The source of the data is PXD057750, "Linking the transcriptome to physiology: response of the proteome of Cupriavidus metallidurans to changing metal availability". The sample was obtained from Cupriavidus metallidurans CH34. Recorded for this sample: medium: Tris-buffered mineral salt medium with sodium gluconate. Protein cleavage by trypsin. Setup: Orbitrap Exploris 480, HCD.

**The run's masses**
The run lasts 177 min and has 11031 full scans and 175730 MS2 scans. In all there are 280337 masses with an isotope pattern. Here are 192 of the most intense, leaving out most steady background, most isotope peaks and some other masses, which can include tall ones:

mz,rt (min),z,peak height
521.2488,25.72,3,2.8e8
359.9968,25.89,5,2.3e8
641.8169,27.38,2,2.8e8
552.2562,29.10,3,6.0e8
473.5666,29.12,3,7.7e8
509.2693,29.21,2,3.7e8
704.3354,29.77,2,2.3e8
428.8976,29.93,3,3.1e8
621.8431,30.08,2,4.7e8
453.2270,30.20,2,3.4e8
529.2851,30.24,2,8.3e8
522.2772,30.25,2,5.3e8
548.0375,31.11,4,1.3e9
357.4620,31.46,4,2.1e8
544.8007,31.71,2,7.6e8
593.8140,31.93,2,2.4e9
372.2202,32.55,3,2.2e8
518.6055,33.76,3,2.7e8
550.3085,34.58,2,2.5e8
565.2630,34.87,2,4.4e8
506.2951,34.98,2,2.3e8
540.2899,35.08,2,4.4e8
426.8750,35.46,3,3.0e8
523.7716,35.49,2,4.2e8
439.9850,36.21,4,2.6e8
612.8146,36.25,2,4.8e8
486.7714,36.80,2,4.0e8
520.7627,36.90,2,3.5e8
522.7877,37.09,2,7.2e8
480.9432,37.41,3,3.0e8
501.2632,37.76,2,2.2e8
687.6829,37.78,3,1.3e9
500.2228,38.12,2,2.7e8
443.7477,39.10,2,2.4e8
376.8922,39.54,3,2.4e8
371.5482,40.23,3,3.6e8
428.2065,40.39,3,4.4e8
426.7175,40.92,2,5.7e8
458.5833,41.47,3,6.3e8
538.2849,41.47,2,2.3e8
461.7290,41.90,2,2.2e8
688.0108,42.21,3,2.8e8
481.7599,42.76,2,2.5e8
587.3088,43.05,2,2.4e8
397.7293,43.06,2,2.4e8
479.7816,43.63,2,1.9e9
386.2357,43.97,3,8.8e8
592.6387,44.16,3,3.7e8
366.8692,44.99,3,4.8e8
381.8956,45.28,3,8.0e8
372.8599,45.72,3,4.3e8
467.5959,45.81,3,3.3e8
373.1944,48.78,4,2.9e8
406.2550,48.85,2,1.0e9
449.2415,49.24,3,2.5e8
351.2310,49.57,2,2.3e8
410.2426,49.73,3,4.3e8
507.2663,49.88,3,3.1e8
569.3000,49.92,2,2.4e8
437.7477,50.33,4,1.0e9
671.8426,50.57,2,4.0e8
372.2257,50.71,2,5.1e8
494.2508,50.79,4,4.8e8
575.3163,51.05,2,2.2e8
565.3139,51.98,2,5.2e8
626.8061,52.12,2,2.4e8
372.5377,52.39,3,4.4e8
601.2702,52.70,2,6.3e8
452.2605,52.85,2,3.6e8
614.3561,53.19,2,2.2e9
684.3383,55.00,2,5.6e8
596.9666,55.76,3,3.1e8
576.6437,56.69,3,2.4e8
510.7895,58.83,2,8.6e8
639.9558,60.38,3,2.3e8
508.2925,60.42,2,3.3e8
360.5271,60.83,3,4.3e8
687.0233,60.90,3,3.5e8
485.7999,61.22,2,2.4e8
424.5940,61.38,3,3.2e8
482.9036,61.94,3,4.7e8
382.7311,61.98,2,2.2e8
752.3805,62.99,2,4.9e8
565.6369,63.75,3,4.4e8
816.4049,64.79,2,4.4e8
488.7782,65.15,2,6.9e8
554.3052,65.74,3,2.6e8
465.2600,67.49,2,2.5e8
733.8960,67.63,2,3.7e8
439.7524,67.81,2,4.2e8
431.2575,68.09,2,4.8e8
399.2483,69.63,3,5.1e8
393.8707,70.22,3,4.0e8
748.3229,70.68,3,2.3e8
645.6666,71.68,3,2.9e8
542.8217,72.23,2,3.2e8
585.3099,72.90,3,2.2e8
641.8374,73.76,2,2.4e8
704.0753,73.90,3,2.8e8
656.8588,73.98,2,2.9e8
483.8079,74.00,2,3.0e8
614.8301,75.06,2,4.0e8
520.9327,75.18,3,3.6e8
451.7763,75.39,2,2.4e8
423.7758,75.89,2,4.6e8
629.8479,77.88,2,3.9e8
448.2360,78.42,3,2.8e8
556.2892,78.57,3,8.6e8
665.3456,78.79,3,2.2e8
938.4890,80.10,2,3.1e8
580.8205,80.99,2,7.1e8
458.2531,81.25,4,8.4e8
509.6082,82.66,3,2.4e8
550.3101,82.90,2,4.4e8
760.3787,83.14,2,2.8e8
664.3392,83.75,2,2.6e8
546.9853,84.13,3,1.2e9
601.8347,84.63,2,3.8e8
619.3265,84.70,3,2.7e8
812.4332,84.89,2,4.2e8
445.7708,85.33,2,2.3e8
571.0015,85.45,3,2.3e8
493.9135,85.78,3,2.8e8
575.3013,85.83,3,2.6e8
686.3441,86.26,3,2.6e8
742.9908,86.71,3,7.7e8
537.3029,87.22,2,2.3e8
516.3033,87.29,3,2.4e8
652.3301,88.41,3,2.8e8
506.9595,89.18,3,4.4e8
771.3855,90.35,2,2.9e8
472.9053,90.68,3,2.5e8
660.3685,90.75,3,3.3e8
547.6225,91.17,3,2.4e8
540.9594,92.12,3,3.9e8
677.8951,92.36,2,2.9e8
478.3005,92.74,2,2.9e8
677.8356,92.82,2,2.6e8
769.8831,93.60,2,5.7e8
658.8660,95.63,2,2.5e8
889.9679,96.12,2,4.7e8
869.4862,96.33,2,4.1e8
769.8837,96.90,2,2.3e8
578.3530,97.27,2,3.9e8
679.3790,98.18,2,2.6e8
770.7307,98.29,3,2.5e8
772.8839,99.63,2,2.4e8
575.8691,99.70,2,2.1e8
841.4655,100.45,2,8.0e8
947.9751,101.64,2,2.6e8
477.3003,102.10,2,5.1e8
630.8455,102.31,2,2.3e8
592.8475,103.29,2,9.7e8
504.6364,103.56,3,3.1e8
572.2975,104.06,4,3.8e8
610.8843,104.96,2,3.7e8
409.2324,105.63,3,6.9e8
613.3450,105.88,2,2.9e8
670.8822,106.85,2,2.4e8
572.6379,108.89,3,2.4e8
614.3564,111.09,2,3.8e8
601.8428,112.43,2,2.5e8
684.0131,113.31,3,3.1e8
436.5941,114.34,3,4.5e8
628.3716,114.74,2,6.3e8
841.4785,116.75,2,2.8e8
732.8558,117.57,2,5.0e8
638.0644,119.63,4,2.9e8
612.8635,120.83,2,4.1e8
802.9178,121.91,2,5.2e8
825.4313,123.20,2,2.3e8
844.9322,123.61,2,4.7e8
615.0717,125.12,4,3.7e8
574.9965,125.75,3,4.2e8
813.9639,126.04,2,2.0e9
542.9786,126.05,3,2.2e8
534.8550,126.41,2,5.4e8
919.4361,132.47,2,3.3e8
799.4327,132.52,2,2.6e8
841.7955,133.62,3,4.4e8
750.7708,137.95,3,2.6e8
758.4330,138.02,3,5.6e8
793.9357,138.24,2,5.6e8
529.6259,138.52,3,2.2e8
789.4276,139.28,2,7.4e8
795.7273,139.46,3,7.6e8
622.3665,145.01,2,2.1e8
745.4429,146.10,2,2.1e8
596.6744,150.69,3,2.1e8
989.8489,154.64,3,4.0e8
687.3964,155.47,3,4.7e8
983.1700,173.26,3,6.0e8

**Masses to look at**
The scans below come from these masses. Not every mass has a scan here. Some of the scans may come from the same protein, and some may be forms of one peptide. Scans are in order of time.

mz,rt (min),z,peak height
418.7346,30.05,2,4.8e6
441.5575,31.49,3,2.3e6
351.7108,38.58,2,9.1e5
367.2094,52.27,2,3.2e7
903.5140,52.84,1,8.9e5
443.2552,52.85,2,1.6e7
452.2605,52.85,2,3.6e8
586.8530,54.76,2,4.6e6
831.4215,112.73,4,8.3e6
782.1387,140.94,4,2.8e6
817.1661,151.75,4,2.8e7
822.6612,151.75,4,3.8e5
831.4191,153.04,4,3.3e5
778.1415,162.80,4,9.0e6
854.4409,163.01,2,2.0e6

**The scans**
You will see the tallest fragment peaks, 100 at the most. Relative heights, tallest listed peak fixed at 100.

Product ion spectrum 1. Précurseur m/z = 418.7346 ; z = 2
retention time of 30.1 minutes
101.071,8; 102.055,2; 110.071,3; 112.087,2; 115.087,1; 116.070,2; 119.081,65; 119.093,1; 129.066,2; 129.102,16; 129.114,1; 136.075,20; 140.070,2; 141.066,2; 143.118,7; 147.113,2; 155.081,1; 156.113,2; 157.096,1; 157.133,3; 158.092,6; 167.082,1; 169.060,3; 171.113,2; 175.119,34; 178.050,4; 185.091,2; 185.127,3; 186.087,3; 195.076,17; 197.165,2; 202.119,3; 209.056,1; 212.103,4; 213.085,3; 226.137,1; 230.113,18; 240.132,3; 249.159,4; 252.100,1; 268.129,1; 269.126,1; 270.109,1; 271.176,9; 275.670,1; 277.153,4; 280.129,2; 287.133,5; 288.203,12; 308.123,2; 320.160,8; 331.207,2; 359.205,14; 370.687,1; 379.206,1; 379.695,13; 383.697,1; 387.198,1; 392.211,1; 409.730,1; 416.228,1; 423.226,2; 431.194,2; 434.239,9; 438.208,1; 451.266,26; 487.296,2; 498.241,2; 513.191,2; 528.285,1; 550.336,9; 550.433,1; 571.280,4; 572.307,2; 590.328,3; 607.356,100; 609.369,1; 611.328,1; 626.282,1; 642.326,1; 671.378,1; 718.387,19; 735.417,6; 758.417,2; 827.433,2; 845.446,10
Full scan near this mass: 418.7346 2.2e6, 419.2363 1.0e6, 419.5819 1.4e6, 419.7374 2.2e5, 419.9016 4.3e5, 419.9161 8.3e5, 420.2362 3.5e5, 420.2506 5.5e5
Proposed peptide: TQGVYLR
Conf.: 0.99
Fragment ions: 175.12: y(1), 288.20: y(2), 451.27: y(3), 550.34: y(4), 275.67: y(4)++, 607.36: y(5), 735.42: y(6), 230.11: b(2), 287.13: b(3), 158.09: y(1)-NH3, 271.18: y(2)-NH3, 434.24: y(3)-NH3, 590.33: y(5)-NH3, 718.39: y(6)-NH3, 212.10: b(2)-H2O, 213.09: b(2)-NH3, 269.13: b(3)-H2O, 270.11: b(3)-NH3, 202.12: a(2), 409.73: precursor-H2O++, 129.10: internal-GV-CO, 157.10: internal-GV, 186.09: internal-QG, 249.16: internal-YL-CO, 277.15: internal-YL, 320.16: internal-GVY, 101.07: Imm-Q, 112.09: Imm-R-NH3, 129.11: Imm-R, 136.08: Imm-Y

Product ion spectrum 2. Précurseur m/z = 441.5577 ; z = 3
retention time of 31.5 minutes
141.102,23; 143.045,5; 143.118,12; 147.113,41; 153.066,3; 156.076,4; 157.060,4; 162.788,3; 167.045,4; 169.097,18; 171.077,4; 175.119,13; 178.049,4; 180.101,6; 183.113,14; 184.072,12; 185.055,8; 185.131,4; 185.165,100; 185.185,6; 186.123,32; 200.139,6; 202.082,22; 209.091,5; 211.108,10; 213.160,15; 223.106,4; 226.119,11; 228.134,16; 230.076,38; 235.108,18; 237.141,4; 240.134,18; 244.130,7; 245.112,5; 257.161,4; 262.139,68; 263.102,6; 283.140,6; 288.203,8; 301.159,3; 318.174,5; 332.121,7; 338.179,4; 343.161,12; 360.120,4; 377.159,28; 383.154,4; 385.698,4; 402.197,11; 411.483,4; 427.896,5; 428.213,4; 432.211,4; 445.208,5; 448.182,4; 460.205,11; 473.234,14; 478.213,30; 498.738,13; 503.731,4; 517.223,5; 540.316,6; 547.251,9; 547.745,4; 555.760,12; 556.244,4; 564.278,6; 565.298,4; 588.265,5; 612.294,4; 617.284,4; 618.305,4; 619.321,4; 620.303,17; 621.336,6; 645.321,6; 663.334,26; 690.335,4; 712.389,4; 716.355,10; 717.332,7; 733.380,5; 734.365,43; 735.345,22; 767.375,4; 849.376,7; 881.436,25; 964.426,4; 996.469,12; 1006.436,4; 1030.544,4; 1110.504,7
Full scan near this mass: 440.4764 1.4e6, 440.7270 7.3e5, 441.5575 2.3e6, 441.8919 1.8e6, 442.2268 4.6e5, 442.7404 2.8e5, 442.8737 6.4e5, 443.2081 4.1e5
Proposed peptide: VLNDFAK(cm)TNDK
Conf.: 0.70
Fragment ions: 147.11: y(1), 262.14: y(2), 663.33: y(5), 734.37: y(6), 881.44: y(7), 996.47: y(8), 498.74: y(8)++, 1110.50: y(9), 555.76: y(9)++, 612.29: y(10)++, 213.16: b(2), 244.13: y(2)-H2O, 245.11: y(2)-NH3, 460.21: y(4)-NH3, 645.32: y(5)-H2O, 716.36: y(6)-H2O, 717.33: y(6)-NH3, 432.21: y(7)-H2O++, 547.25: y(9)-NH3++, 185.17: a(2), 343.16: internal-LND, 402.20: internal-K(cm)TN, 448.18: internal-NDFA, 473.23: internal-AK(cm)TN, 517.22: internal-K(cm)TND

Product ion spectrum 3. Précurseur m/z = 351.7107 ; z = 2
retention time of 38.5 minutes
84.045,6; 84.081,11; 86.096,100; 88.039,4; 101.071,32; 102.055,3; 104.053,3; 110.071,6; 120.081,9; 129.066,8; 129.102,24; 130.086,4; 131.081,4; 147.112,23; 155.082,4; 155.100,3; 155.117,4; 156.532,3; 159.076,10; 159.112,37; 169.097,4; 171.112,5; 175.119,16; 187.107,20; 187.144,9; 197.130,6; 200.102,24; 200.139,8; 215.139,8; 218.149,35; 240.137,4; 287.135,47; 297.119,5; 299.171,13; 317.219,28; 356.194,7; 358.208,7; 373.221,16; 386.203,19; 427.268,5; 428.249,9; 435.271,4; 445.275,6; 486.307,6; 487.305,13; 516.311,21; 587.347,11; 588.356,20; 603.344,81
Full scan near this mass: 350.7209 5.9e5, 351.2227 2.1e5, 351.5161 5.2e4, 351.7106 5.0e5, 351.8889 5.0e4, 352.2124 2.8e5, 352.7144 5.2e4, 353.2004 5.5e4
Proposed peptide: VSAQVAK
Conf.: 0.99
Fragment ions: 147.11: y(1), 218.15: y(2), 317.22: y(3), 445.28: y(4), 516.31: y(5), 603.34: y(6), 187.11: b(2), 386.20: b(4), 129.10: y(1)-H2O, 130.09: y(1)-NH3, 200.14: y(2)-H2O, 427.27: y(4)-H2O, 428.25: y(4)-NH3, 169.10: b(2)-H2O, 240.14: b(3)-H2O, 159.11: a(2), 358.21: a(4), 287.14: internal-SAQ, 299.17: internal-AQV, 84.05: Imm-Q-NH3, 84.08: Imm-K-NH3, 101.07: Imm-Q

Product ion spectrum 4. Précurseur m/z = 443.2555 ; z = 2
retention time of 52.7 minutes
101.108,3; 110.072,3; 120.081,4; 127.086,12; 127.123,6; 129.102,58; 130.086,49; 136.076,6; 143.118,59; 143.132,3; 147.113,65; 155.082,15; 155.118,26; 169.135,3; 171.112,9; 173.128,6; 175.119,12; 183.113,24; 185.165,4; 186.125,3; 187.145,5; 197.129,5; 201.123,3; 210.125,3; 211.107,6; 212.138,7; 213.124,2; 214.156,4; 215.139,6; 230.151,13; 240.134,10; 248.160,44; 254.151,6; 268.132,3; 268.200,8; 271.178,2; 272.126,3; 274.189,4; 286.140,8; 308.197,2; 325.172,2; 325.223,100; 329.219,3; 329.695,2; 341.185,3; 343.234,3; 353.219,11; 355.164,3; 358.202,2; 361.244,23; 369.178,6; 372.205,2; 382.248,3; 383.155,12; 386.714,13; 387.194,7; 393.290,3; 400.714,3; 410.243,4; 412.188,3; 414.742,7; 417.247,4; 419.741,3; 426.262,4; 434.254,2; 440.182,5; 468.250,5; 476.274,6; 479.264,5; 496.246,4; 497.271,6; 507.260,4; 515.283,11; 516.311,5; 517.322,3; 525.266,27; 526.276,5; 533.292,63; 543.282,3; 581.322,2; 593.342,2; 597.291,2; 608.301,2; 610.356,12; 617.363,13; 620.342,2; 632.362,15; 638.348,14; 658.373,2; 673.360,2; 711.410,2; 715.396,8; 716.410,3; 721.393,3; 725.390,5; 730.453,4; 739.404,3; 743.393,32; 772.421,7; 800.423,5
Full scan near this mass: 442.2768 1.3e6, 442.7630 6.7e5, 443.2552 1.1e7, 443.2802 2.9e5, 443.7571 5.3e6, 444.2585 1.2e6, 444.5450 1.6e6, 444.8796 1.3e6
Proposed peptide: GIT(-h2o)VGDLTK
Conf.: 0.90
Fragment ions: 147.11: y(1), 248.16: y(2), 361.24: y(3), 476.27: y(4), 533.29: y(5), 632.36: y(6), 715.40: y(7), 358.20: y(7)++, 414.74: y(8)++, 171.11: b(2), 254.15: b(3), 353.22: b(4), 410.24: b(5), 525.27: b(6), 638.35: b(7), 739.40: b(8), 129.10: y(1)-H2O, 130.09: y(1)-NH3, 230.15: y(2)-H2O, 343.23: y(3)-H2O, 515.28: y(5)-H2O, 507.26: b(6)-H2O, 620.34: b(7)-H2O, 721.39: b(8)-H2O, 143.12: a(2), 325.22: a(4), 497.27: a(6), 610.36: a(7), 434.25: precursor-H2O++, 155.12: internal-T(-h2o)V-CO, 169.14: internal-IT(-h2o)-CO, 183.11: internal-T(-h2o)V, 187.15: internal-LT-CO, 197.13: internal-IT(-h2o), 215.14: internal-LT, 240.13: internal-T(-h2o)VG, 272.13: internal-VGD, 286.14: internal-GDL, 101.11: Imm-K

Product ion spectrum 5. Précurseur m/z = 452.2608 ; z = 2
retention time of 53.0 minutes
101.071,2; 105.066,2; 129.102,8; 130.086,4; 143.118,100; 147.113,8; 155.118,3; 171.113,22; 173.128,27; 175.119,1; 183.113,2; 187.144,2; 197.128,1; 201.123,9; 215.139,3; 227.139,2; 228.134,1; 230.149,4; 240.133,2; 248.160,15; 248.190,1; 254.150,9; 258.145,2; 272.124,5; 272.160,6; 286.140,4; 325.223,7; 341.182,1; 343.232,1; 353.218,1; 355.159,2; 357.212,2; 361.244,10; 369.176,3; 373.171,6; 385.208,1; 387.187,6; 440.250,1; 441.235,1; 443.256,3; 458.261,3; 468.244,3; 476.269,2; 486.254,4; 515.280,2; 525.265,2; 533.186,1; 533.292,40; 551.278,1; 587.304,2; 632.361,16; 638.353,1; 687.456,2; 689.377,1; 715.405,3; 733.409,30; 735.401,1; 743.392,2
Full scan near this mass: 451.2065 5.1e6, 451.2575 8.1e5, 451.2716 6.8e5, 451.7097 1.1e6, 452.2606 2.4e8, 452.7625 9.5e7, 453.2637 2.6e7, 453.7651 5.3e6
Compared with scan 4, this peptide measures about 18.01 Da heavier. Shared peaks include that scan's b(2), y(1), y(2), y(3), y(4), y(5) and y(6). Shifted by that mass: scan 4's b(3) to 272.16, y(7) to 733.41.
Proposed peptide: GITVGDLTK
Conf.: 0.99
Fragment ions: 147.11: y(1), 248.16: y(2), 361.24: y(3), 476.27: y(4), 533.29: y(5), 632.36: y(6), 733.41: y(7), 171.11: b(2), 272.16: b(3), 129.10: y(1)-H2O, 130.09: y(1)-NH3, 230.15: y(2)-H2O, 343.23: y(3)-H2O, 458.26: y(4)-H2O, 515.28: y(5)-H2O, 258.15: y(5)-H2O++, 715.41: y(7)-H2O, 254.15: b(3)-H2O, 353.22: b(4)-H2O, 525.27: b(6)-H2O, 638.35: b(7)-H2O, 143.12: a(2), 443.26: precursor-H2O++, 173.13: internal-TV-CO, 183.11: internal-TV-H2O, 187.14: internal-IT-CO, 197.13: internal-IT-H2O, 201.12: internal-TV, 215.14: internal-IT, 272.12: internal-VGD, 286.14: internal-GDL, 373.17: internal-TVGD, 385.21: internal-VGDL, 387.19: internal-GDLT

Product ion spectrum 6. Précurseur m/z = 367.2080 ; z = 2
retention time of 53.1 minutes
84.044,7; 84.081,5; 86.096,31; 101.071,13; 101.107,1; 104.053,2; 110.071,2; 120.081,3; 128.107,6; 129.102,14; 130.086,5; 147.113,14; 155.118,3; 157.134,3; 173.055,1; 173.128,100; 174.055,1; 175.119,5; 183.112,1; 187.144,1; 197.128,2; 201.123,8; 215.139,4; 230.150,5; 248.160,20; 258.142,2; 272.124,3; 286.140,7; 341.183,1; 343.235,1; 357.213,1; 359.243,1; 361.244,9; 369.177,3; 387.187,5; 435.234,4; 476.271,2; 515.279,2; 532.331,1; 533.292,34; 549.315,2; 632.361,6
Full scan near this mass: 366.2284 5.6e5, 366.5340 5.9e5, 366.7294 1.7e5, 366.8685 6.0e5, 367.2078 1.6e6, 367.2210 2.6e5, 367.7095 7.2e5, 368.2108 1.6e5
Compared with scan 5, the neutral mass is about 170.11 Da lighter. Shared peaks include scan 5's y(1), y(2), y(3), y(4), y(5) and y(6).
Proposed peptide: TVGDLTK
Conf.: 0.99
Fragment ions: 147.11: y(1), 248.16: y(2), 361.24: y(3), 476.27: y(4), 533.29: y(5), 632.36: y(6), 201.12: b(2), 258.14: b(3), 129.10: y(1)-H2O, 130.09: y(1)-NH3, 343.24: y(3)-H2O, 515.28: y(5)-H2O, 183.11: b(2)-H2O, 173.13: a(2), 230.15: a(3), 173.06: internal-GD, 187.14: internal-LT-CO, 197.13: internal-LT-H2O, 215.14: internal-LT, 272.12: internal-VGD, 286.14: internal-GDL, 387.19: internal-GDLT, 84.08: Imm-K-NH3, 86.10: Imm-L/I, 101.11: Imm-K

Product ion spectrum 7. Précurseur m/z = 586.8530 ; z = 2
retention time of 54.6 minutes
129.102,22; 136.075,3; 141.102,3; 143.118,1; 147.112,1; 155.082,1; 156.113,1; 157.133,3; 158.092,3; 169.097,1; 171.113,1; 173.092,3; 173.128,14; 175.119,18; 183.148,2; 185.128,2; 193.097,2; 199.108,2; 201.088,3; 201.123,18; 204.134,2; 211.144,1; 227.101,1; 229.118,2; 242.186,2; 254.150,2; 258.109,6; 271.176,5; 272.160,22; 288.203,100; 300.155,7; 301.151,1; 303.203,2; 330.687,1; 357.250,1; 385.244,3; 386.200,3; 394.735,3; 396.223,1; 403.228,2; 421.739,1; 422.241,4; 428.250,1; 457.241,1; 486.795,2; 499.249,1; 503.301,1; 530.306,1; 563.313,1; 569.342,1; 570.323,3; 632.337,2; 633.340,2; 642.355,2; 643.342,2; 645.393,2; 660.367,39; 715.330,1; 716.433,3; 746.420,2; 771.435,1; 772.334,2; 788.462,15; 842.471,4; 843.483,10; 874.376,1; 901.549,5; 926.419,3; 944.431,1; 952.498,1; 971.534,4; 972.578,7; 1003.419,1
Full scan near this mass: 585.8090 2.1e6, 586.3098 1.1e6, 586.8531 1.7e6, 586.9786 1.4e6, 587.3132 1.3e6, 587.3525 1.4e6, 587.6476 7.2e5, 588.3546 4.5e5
Proposed peptide: GITVGDLTKLR
Conf.: 0.30
Fragment ions: 175.12: y(1), 288.20: y(2), 901.55: y(8), 171.11: b(2), 272.16: b(3), 428.25: b(5), 158.09: y(1)-NH3, 271.18: y(2)-NH3, 254.15: b(3)-H2O, 143.12: a(2)

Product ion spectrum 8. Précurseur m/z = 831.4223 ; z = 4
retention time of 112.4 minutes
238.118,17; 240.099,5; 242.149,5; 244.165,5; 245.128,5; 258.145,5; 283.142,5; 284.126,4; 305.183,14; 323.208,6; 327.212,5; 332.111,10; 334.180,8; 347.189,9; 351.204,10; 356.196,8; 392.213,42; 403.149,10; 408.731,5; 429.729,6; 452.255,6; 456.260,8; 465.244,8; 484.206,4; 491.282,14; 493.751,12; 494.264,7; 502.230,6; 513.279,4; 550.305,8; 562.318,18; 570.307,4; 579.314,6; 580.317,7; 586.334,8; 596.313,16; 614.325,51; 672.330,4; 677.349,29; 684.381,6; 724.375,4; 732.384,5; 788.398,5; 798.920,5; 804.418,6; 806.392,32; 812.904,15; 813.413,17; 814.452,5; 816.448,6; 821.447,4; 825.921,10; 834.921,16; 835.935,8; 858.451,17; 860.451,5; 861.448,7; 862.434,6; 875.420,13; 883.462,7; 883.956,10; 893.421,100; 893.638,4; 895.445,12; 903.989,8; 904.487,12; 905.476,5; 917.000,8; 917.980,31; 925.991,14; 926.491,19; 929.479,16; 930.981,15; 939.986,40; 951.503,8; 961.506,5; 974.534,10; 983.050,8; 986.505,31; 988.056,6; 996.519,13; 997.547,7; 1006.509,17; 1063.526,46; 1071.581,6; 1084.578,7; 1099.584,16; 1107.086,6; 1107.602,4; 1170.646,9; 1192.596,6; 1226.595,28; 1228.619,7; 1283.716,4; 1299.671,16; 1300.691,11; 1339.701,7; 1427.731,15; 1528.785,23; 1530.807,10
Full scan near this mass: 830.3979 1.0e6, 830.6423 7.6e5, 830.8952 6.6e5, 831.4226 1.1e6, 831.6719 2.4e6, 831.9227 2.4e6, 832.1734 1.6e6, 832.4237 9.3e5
Proposed peptide: no peptide assigned

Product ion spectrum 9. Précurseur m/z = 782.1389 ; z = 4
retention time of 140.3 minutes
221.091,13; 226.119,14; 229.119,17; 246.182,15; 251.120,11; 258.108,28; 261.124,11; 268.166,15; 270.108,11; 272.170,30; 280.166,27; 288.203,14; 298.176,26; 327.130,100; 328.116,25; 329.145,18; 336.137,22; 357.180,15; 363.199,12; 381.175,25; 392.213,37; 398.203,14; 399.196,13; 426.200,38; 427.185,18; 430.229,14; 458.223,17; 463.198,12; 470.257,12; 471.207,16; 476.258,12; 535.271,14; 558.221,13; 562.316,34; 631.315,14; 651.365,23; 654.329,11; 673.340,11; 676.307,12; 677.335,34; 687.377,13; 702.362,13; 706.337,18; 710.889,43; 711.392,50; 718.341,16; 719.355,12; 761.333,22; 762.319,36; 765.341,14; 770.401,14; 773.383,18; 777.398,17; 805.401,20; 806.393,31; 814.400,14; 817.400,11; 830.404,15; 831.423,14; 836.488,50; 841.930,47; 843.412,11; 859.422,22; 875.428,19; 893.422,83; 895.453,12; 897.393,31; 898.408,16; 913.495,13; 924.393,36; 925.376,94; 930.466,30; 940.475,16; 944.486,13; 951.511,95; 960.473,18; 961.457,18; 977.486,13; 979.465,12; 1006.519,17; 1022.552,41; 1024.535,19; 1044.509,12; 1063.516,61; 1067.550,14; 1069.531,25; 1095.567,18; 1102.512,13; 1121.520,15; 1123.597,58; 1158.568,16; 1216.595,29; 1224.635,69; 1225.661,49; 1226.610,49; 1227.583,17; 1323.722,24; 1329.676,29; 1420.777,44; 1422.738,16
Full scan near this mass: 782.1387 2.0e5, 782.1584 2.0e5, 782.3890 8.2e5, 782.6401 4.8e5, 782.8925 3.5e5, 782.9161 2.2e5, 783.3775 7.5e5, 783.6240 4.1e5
Proposed peptide: AVEGTPFAGLAEQM(ox)TGPLIYGISEDAVSSAK
Conf.: 0.90
Fragment ions: 392.21: y(4), 562.32: y(6), 677.34: y(7), 806.39: y(8), 893.42: y(9), 1006.52: y(10), 1063.52: y(11), 1226.61: y(12), 357.18: b(4), 458.22: b(5), 773.38: b(8), 830.40: b(9), 875.43: y(9)-H2O, 430.23: a(5)

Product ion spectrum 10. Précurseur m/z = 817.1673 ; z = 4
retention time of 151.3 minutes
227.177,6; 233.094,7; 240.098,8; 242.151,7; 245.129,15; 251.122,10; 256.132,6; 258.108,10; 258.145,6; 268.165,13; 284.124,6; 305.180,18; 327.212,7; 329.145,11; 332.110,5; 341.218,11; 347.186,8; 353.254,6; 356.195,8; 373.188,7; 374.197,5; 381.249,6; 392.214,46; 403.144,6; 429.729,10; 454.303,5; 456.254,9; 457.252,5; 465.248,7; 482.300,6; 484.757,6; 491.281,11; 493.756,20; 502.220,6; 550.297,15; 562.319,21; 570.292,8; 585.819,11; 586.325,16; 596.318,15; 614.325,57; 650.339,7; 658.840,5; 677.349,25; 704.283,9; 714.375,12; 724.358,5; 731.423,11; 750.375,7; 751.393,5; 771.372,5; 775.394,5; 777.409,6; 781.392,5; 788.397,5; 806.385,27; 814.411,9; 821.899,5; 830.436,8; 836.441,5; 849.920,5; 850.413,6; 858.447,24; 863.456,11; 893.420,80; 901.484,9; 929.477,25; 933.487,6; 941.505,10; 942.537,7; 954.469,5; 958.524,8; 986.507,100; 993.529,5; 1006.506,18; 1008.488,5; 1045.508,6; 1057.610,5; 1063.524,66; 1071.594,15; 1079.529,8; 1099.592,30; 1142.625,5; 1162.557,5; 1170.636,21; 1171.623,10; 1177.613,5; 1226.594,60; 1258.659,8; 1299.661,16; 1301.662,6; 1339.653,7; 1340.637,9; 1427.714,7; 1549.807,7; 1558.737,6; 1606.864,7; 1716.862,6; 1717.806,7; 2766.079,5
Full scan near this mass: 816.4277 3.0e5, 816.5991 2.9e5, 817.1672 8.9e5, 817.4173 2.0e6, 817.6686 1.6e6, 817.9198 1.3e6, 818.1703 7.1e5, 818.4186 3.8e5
Against scan 9, the neutral mass is about 140.11 Da heavier. Shared peaks include that scan's y(4), y(6), y(7), y(8), y(9), y(10), y(11) and y(12).
Proposed peptide: RAVEGTPFAGLAEQMTGPLIYGISEDAVSSAK
Conf.: 0.99
Fragment ions: 305.18: y(3), 392.21: y(4), 491.28: y(5), 562.32: y(6), 677.35: y(7), 806.39: y(8), 893.42: y(9), 1006.51: y(10), 1063.52: y(11), 1226.59: y(12), 1339.65: y(13), 1549.81: y(15), 775.39: y(15)++, 1606.86: y(16), 327.21: b(3), 456.25: b(4), 614.33: b(6), 356.20: b(7)++, 858.45: b(8), 429.73: b(8)++, 929.48: b(9), 465.25: b(9)++, 986.51: b(10), 493.76: b(10)++, 1099.59: b(11), 550.30: b(11)++, 1170.64: b(12), 585.82: b(12)++, 1299.66: b(13), 650.34: b(13)++, 1427.71: b(14), 714.38: b(14)++, 1558.74: b(15), 1716.86: b(17), 374.20: y(4)-H2O, 1045.51: y(11)-H2O, 596.32: b(6)-H2O, 347.19: b(7)-H2O++, 484.76: b(10)-H2O++, 771.37: b(15)-NH3++, 821.90: b(16)-NH3++, 849.92: b(17)-H2O++, 850.41: b(17)-NH3++, 901.48: a(9), 1071.59: a(11), 1142.63: a(12), 227.18: internal-LI, 233.09: internal-MT, 240.10: internal-EQ-H2O, 242.15: internal-AGL, 245.13: internal-PF, 258.11: internal-EQ, 258.15: internal-GIS, 268.17: internal-GPL, 329.15: internal-AEQ, 332.11: internal-SED, 373.19: internal-PFAG, 381.25: internal-GPLI, 403.14: internal-SEDA

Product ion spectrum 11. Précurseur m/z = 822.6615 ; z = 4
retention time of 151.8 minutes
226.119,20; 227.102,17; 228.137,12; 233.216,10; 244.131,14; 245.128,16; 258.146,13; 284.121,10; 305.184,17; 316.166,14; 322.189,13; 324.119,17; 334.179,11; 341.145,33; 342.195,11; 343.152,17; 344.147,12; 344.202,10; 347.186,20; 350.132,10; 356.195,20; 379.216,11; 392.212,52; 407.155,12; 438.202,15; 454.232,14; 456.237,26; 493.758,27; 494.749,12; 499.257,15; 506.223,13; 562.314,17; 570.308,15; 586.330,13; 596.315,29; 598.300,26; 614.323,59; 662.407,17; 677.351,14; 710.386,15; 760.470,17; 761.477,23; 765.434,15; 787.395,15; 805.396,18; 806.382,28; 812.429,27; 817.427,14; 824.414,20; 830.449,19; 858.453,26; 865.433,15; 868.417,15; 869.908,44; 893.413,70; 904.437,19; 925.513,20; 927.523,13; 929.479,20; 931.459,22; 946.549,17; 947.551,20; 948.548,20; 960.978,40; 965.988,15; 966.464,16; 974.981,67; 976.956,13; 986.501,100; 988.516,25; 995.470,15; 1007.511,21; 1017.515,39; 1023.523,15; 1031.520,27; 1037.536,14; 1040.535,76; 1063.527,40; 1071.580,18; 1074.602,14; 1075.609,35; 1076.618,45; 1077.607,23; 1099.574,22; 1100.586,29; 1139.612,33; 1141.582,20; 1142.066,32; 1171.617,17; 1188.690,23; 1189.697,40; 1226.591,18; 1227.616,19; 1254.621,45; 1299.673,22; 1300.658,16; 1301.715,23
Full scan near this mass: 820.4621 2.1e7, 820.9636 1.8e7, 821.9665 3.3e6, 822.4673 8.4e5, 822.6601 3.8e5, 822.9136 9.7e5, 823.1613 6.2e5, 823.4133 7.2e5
Proposed peptide: no peptide assigned

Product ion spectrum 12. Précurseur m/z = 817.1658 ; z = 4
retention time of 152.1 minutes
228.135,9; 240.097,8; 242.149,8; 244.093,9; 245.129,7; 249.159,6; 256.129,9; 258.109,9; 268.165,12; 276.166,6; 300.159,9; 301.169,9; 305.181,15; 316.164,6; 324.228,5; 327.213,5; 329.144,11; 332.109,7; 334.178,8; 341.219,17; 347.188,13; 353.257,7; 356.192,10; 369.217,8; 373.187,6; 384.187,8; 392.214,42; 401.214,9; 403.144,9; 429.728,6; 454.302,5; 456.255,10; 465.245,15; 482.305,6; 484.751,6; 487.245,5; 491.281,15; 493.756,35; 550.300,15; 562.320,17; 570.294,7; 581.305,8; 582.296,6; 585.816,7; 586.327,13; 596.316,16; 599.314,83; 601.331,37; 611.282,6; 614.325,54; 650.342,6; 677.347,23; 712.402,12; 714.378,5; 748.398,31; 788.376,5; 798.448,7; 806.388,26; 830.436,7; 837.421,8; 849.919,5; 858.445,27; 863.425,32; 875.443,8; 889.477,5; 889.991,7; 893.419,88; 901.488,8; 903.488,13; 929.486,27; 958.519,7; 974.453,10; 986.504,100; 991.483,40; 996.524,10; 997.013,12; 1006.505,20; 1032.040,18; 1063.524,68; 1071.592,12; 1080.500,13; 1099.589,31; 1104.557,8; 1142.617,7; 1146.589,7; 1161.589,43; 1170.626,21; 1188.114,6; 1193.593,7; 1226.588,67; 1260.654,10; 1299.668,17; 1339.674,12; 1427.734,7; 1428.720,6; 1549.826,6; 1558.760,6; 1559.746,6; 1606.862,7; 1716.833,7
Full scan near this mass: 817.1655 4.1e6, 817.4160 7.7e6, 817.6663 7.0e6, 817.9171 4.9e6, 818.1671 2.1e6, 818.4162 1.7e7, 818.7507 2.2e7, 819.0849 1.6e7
The same precursor as scan 10. Shared peaks include scan 10's y(6), y(7), y(8), y(9), y(10), y(11), y(12) and y(13).
Proposed peptide: RAVEGTPFAGLAEQMTGPLIYGISEDAVSSAK
Conf.: 0.99
Fragment ions: 305.18: y(3), 392.21: y(4), 491.28: y(5), 562.32: y(6), 677.35: y(7), 806.39: y(8), 893.42: y(9), 1006.51: y(10), 1063.52: y(11), 1226.59: y(12), 1339.67: y(13), 327.21: b(3), 456.26: b(4), 614.33: b(6), 356.19: b(7)++, 858.45: b(8), 429.73: b(8)++, 929.49: b(9), 465.25: b(9)++, 986.50: b(10), 493.76: b(10)++, 1099.59: b(11), 550.30: b(11)++, 1170.63: b(12), 585.82: b(12)++, 1299.67: b(13), 650.34: b(13)++, 1427.73: b(14), 1558.76: b(15), 1716.83: b(17), 788.38: y(8)-H2O, 596.32: b(6)-H2O, 347.19: b(7)-H2O++, 484.75: b(10)-H2O++, 849.92: b(17)-H2O++, 1428.72: b(28)-H2O++, 586.33: a(6), 901.49: a(9), 1071.59: a(11), 240.10: internal-EQ-H2O, 242.15: internal-AGL, 245.13: internal-PF, 256.13: internal-GTP, 258.11: internal-EQ, 268.17: internal-GPL, 316.16: internal-PFA, 324.23: internal-PLI, 329.14: internal-AEQ, 332.11: internal-SED, 334.18: internal-IYG, 373.19: internal-PFAG, 403.14: internal-SEDA

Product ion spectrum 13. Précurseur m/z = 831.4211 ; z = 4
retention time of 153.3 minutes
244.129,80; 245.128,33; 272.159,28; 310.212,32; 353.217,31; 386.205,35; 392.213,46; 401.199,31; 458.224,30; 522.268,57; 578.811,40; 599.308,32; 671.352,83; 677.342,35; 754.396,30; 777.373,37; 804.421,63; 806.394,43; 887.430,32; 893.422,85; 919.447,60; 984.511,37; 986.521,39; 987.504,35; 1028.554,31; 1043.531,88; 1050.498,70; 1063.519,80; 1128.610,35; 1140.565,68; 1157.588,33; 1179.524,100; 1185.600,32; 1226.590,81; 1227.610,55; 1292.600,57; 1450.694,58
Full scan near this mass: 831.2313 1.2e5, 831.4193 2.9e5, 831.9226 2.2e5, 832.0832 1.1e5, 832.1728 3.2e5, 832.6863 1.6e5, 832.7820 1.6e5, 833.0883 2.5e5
Proposed peptide: (cam)-RAVEGTPFAGLAEQMTGPLIYGISEDAVSSAK
Conf.: 0.30
Fragment ions: 392.21: y(4), 677.34: y(7), 806.39: y(8), 893.42: y(9), 1063.52: y(11), 1226.59: y(12), 1140.57: y(22)++, 671.35: b(6), 986.52: b(9), 1043.53: b(10), 522.27: b(10)++, 578.81: b(11)++, 887.43: b(17)++, 245.13: internal-PF

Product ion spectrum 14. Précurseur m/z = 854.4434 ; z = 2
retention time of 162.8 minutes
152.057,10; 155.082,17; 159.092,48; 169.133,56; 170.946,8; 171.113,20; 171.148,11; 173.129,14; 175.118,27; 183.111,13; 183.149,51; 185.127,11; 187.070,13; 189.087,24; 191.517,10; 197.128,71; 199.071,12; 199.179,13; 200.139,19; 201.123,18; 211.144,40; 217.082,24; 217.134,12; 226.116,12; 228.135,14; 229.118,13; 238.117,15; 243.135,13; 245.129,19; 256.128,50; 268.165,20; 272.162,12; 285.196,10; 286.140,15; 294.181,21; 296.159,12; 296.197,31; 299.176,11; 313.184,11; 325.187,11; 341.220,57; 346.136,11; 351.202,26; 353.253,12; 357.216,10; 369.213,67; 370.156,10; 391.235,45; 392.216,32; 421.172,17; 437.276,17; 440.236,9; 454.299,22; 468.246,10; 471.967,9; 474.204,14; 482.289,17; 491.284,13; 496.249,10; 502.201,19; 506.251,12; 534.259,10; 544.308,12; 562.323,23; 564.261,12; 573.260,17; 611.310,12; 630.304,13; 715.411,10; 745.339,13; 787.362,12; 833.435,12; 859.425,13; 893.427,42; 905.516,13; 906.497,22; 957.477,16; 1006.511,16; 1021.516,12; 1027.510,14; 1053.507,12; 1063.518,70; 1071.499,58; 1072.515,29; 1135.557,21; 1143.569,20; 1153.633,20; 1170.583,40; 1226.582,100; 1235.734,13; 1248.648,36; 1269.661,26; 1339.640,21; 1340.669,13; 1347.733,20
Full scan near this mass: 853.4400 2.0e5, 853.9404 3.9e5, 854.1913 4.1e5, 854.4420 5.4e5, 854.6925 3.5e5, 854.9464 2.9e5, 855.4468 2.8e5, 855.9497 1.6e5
Relative to scan 12, the neutral mass is about 1557.76 Da lighter. Recurring here: that scan's y(4), y(5), y(6), y(9), y(10), y(11) and y(12).
Proposed peptide: TGPLIYGISEDAVSSAK
Conf.: 0.99
Fragment ions: 392.22: y(4), 491.28: y(5), 562.32: y(6), 893.43: y(9), 1006.51: y(10), 1063.52: y(11), 1226.58: y(12), 256.13: b(3), 369.21: b(4), 482.29: b(5), 200.14: y(2)-H2O, 201.12: y(2)-NH3, 544.31: y(6)-H2O, 238.12: b(3)-H2O, 351.20: b(4)-H2O, 228.14: a(3), 341.22: a(4), 454.30: a(5), 268.17: internal-GPL, 286.14: internal-DAV

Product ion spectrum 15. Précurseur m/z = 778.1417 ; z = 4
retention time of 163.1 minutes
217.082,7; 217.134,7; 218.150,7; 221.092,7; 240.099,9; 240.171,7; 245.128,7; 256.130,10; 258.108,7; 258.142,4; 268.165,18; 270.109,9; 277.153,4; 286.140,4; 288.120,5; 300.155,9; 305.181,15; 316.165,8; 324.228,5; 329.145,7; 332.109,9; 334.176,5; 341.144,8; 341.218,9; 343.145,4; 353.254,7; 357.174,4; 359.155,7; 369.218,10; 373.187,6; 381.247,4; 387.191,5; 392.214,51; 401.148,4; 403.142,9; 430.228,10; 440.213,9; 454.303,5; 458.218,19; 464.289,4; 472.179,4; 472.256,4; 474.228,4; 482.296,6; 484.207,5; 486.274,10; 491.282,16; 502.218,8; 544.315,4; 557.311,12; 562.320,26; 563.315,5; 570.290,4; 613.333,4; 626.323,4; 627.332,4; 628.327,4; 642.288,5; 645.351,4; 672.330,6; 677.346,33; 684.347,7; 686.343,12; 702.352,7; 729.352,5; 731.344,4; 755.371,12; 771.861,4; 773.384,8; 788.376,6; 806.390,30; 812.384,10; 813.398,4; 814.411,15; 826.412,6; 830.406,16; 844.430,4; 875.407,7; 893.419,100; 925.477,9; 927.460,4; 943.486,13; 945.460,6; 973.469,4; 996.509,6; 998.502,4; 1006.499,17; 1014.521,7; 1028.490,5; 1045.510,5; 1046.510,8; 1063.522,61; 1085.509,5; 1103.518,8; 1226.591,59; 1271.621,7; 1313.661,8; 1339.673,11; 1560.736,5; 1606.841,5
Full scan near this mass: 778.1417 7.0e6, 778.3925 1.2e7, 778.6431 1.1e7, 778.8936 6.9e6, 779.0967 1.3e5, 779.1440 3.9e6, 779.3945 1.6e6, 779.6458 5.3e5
Relative to scan 9, this peptide measures about 15.99 Da lighter. Shared peaks include that scan's y(4), y(6), y(7), y(8), y(9), y(10), y(11) and y(12).
Proposed peptide: AVEGTPFAGLAEQMTGPLIYGISEDAVSSAK
Conf.: 0.99
Fragment ions: 218.15: y(2), 305.18: y(3), 392.21: y(4), 491.28: y(5), 562.32: y(6), 677.35: y(7), 806.39: y(8), 893.42: y(9), 1006.50: y(10), 1063.52: y(11), 1226.59: y(12), 1339.67: y(13), 1606.84: y(16), 300.16: b(3), 357.17: b(4), 458.22: b(5), 702.35: b(7), 773.38: b(8), 830.41: b(9), 943.49: b(10), 1014.52: b(11), 1271.62: b(13), 1560.74: b(16), 544.32: y(6)-H2O, 788.38: y(8)-H2O, 875.41: y(9)-H2O, 1045.51: y(11)-H2O, 1046.51: y(11)-NH3, 440.21: b(5)-H2O, 755.37: b(8)-H2O, 812.38: b(9)-H2O, 925.48: b(10)-H2O, 996.51: b(11)-H2O, 430.23: a(5), 217.08: internal-SE, 217.13: internal-PF-CO, 221.09: internal-YG, 240.10: internal-EQ-H2O, 245.13: internal-PF, 256.13: internal-GTP, 258.11: internal-EQ, 268.17: internal-GPL, 270.11: internal-EGT-H2O, 277.15: internal-IY, 286.14: internal-VEG, 288.12: internal-EGT, 316.17: internal-PFA, 324.23: internal-PLI, 329.15: internal-AEQ, 332.11: internal-SED, 334.18: internal-IYG, 373.19: internal-PFAG, 381.25: internal-GPLI, 403.14: internal-SEDA, 486.27: internal-PFAGL, 557.31: internal-PFAGLA

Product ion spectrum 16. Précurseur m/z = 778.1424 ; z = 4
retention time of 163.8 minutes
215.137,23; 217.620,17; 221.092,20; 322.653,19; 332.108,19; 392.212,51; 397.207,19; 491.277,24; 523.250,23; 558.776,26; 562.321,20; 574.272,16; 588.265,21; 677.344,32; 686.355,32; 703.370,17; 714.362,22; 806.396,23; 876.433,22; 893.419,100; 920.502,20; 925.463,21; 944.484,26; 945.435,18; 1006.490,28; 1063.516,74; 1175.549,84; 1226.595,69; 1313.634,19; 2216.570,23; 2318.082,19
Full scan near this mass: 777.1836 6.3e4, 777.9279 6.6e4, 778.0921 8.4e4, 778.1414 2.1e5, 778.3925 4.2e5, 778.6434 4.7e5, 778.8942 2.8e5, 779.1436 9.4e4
Same precursor as scan 15. Recurring here: scan 15's y(5), y(6), y(7), y(8), y(9), y(10), y(11) and y(12).
Proposed peptide: AVEGTPFAGLAEQMTGPLIYGISEDAVSSAK
Conf.: 0.90
Fragment ions: 392.21: y(4), 491.28: y(5), 562.32: y(6), 677.34: y(7), 806.40: y(8), 893.42: y(9), 1006.49: y(10), 1063.52: y(11), 1226.60: y(12), 925.46: b(10)-H2O, 221.09: internal-YG, 332.11: internal-SED

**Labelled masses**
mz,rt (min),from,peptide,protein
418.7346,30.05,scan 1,TQGVYLR,rplJ
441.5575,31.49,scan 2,VLNDFAK(cm)TNDK (uncertain),"rplJ, if the peptide is right"
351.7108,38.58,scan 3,VSAQVAK,rplJ
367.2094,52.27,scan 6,TVGDLTK,rplJ
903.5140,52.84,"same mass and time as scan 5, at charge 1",GITVGDLTK,rplJ
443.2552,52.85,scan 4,GIT(-h2o)VGDLTK,rplJ
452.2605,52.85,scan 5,GITVGDLTK,rplJ
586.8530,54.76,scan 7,GITVGDLTKLR (only a guess),"rplJ, if the peptide is right"
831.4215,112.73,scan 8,not assigned,-
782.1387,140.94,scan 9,AVEGTPFAGLAEQM(ox)TGPLIYGISEDAVSSAK,rplJ
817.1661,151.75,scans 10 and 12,RAVEGTPFAGLAEQMTGPLIYGISEDAVSSAK,rplJ
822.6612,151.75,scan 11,not assigned,-
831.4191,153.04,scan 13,(cam)-RAVEGTPFAGLAEQMTGPLIYGISEDAVSSAK (only a guess),"rplJ, if the peptide is right"
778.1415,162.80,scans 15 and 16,AVEGTPFAGLAEQMTGPLIYGISEDAVSSAK,rplJ
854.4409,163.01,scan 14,TGPLIYGISEDAVSSAK,rplJ

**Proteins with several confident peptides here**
- Scans 1, 3, 4, 5, 6, 9, 10, 12, 14, 15 and 16: 7 peptides of Large ribosomal subunit protein uL10 (rplJ, Q1LI18). These scans cover residues 15-21, 32-40, 47-53 and 62-93 of its 173 residues. Scans 2, 7 and 13 may belong here too.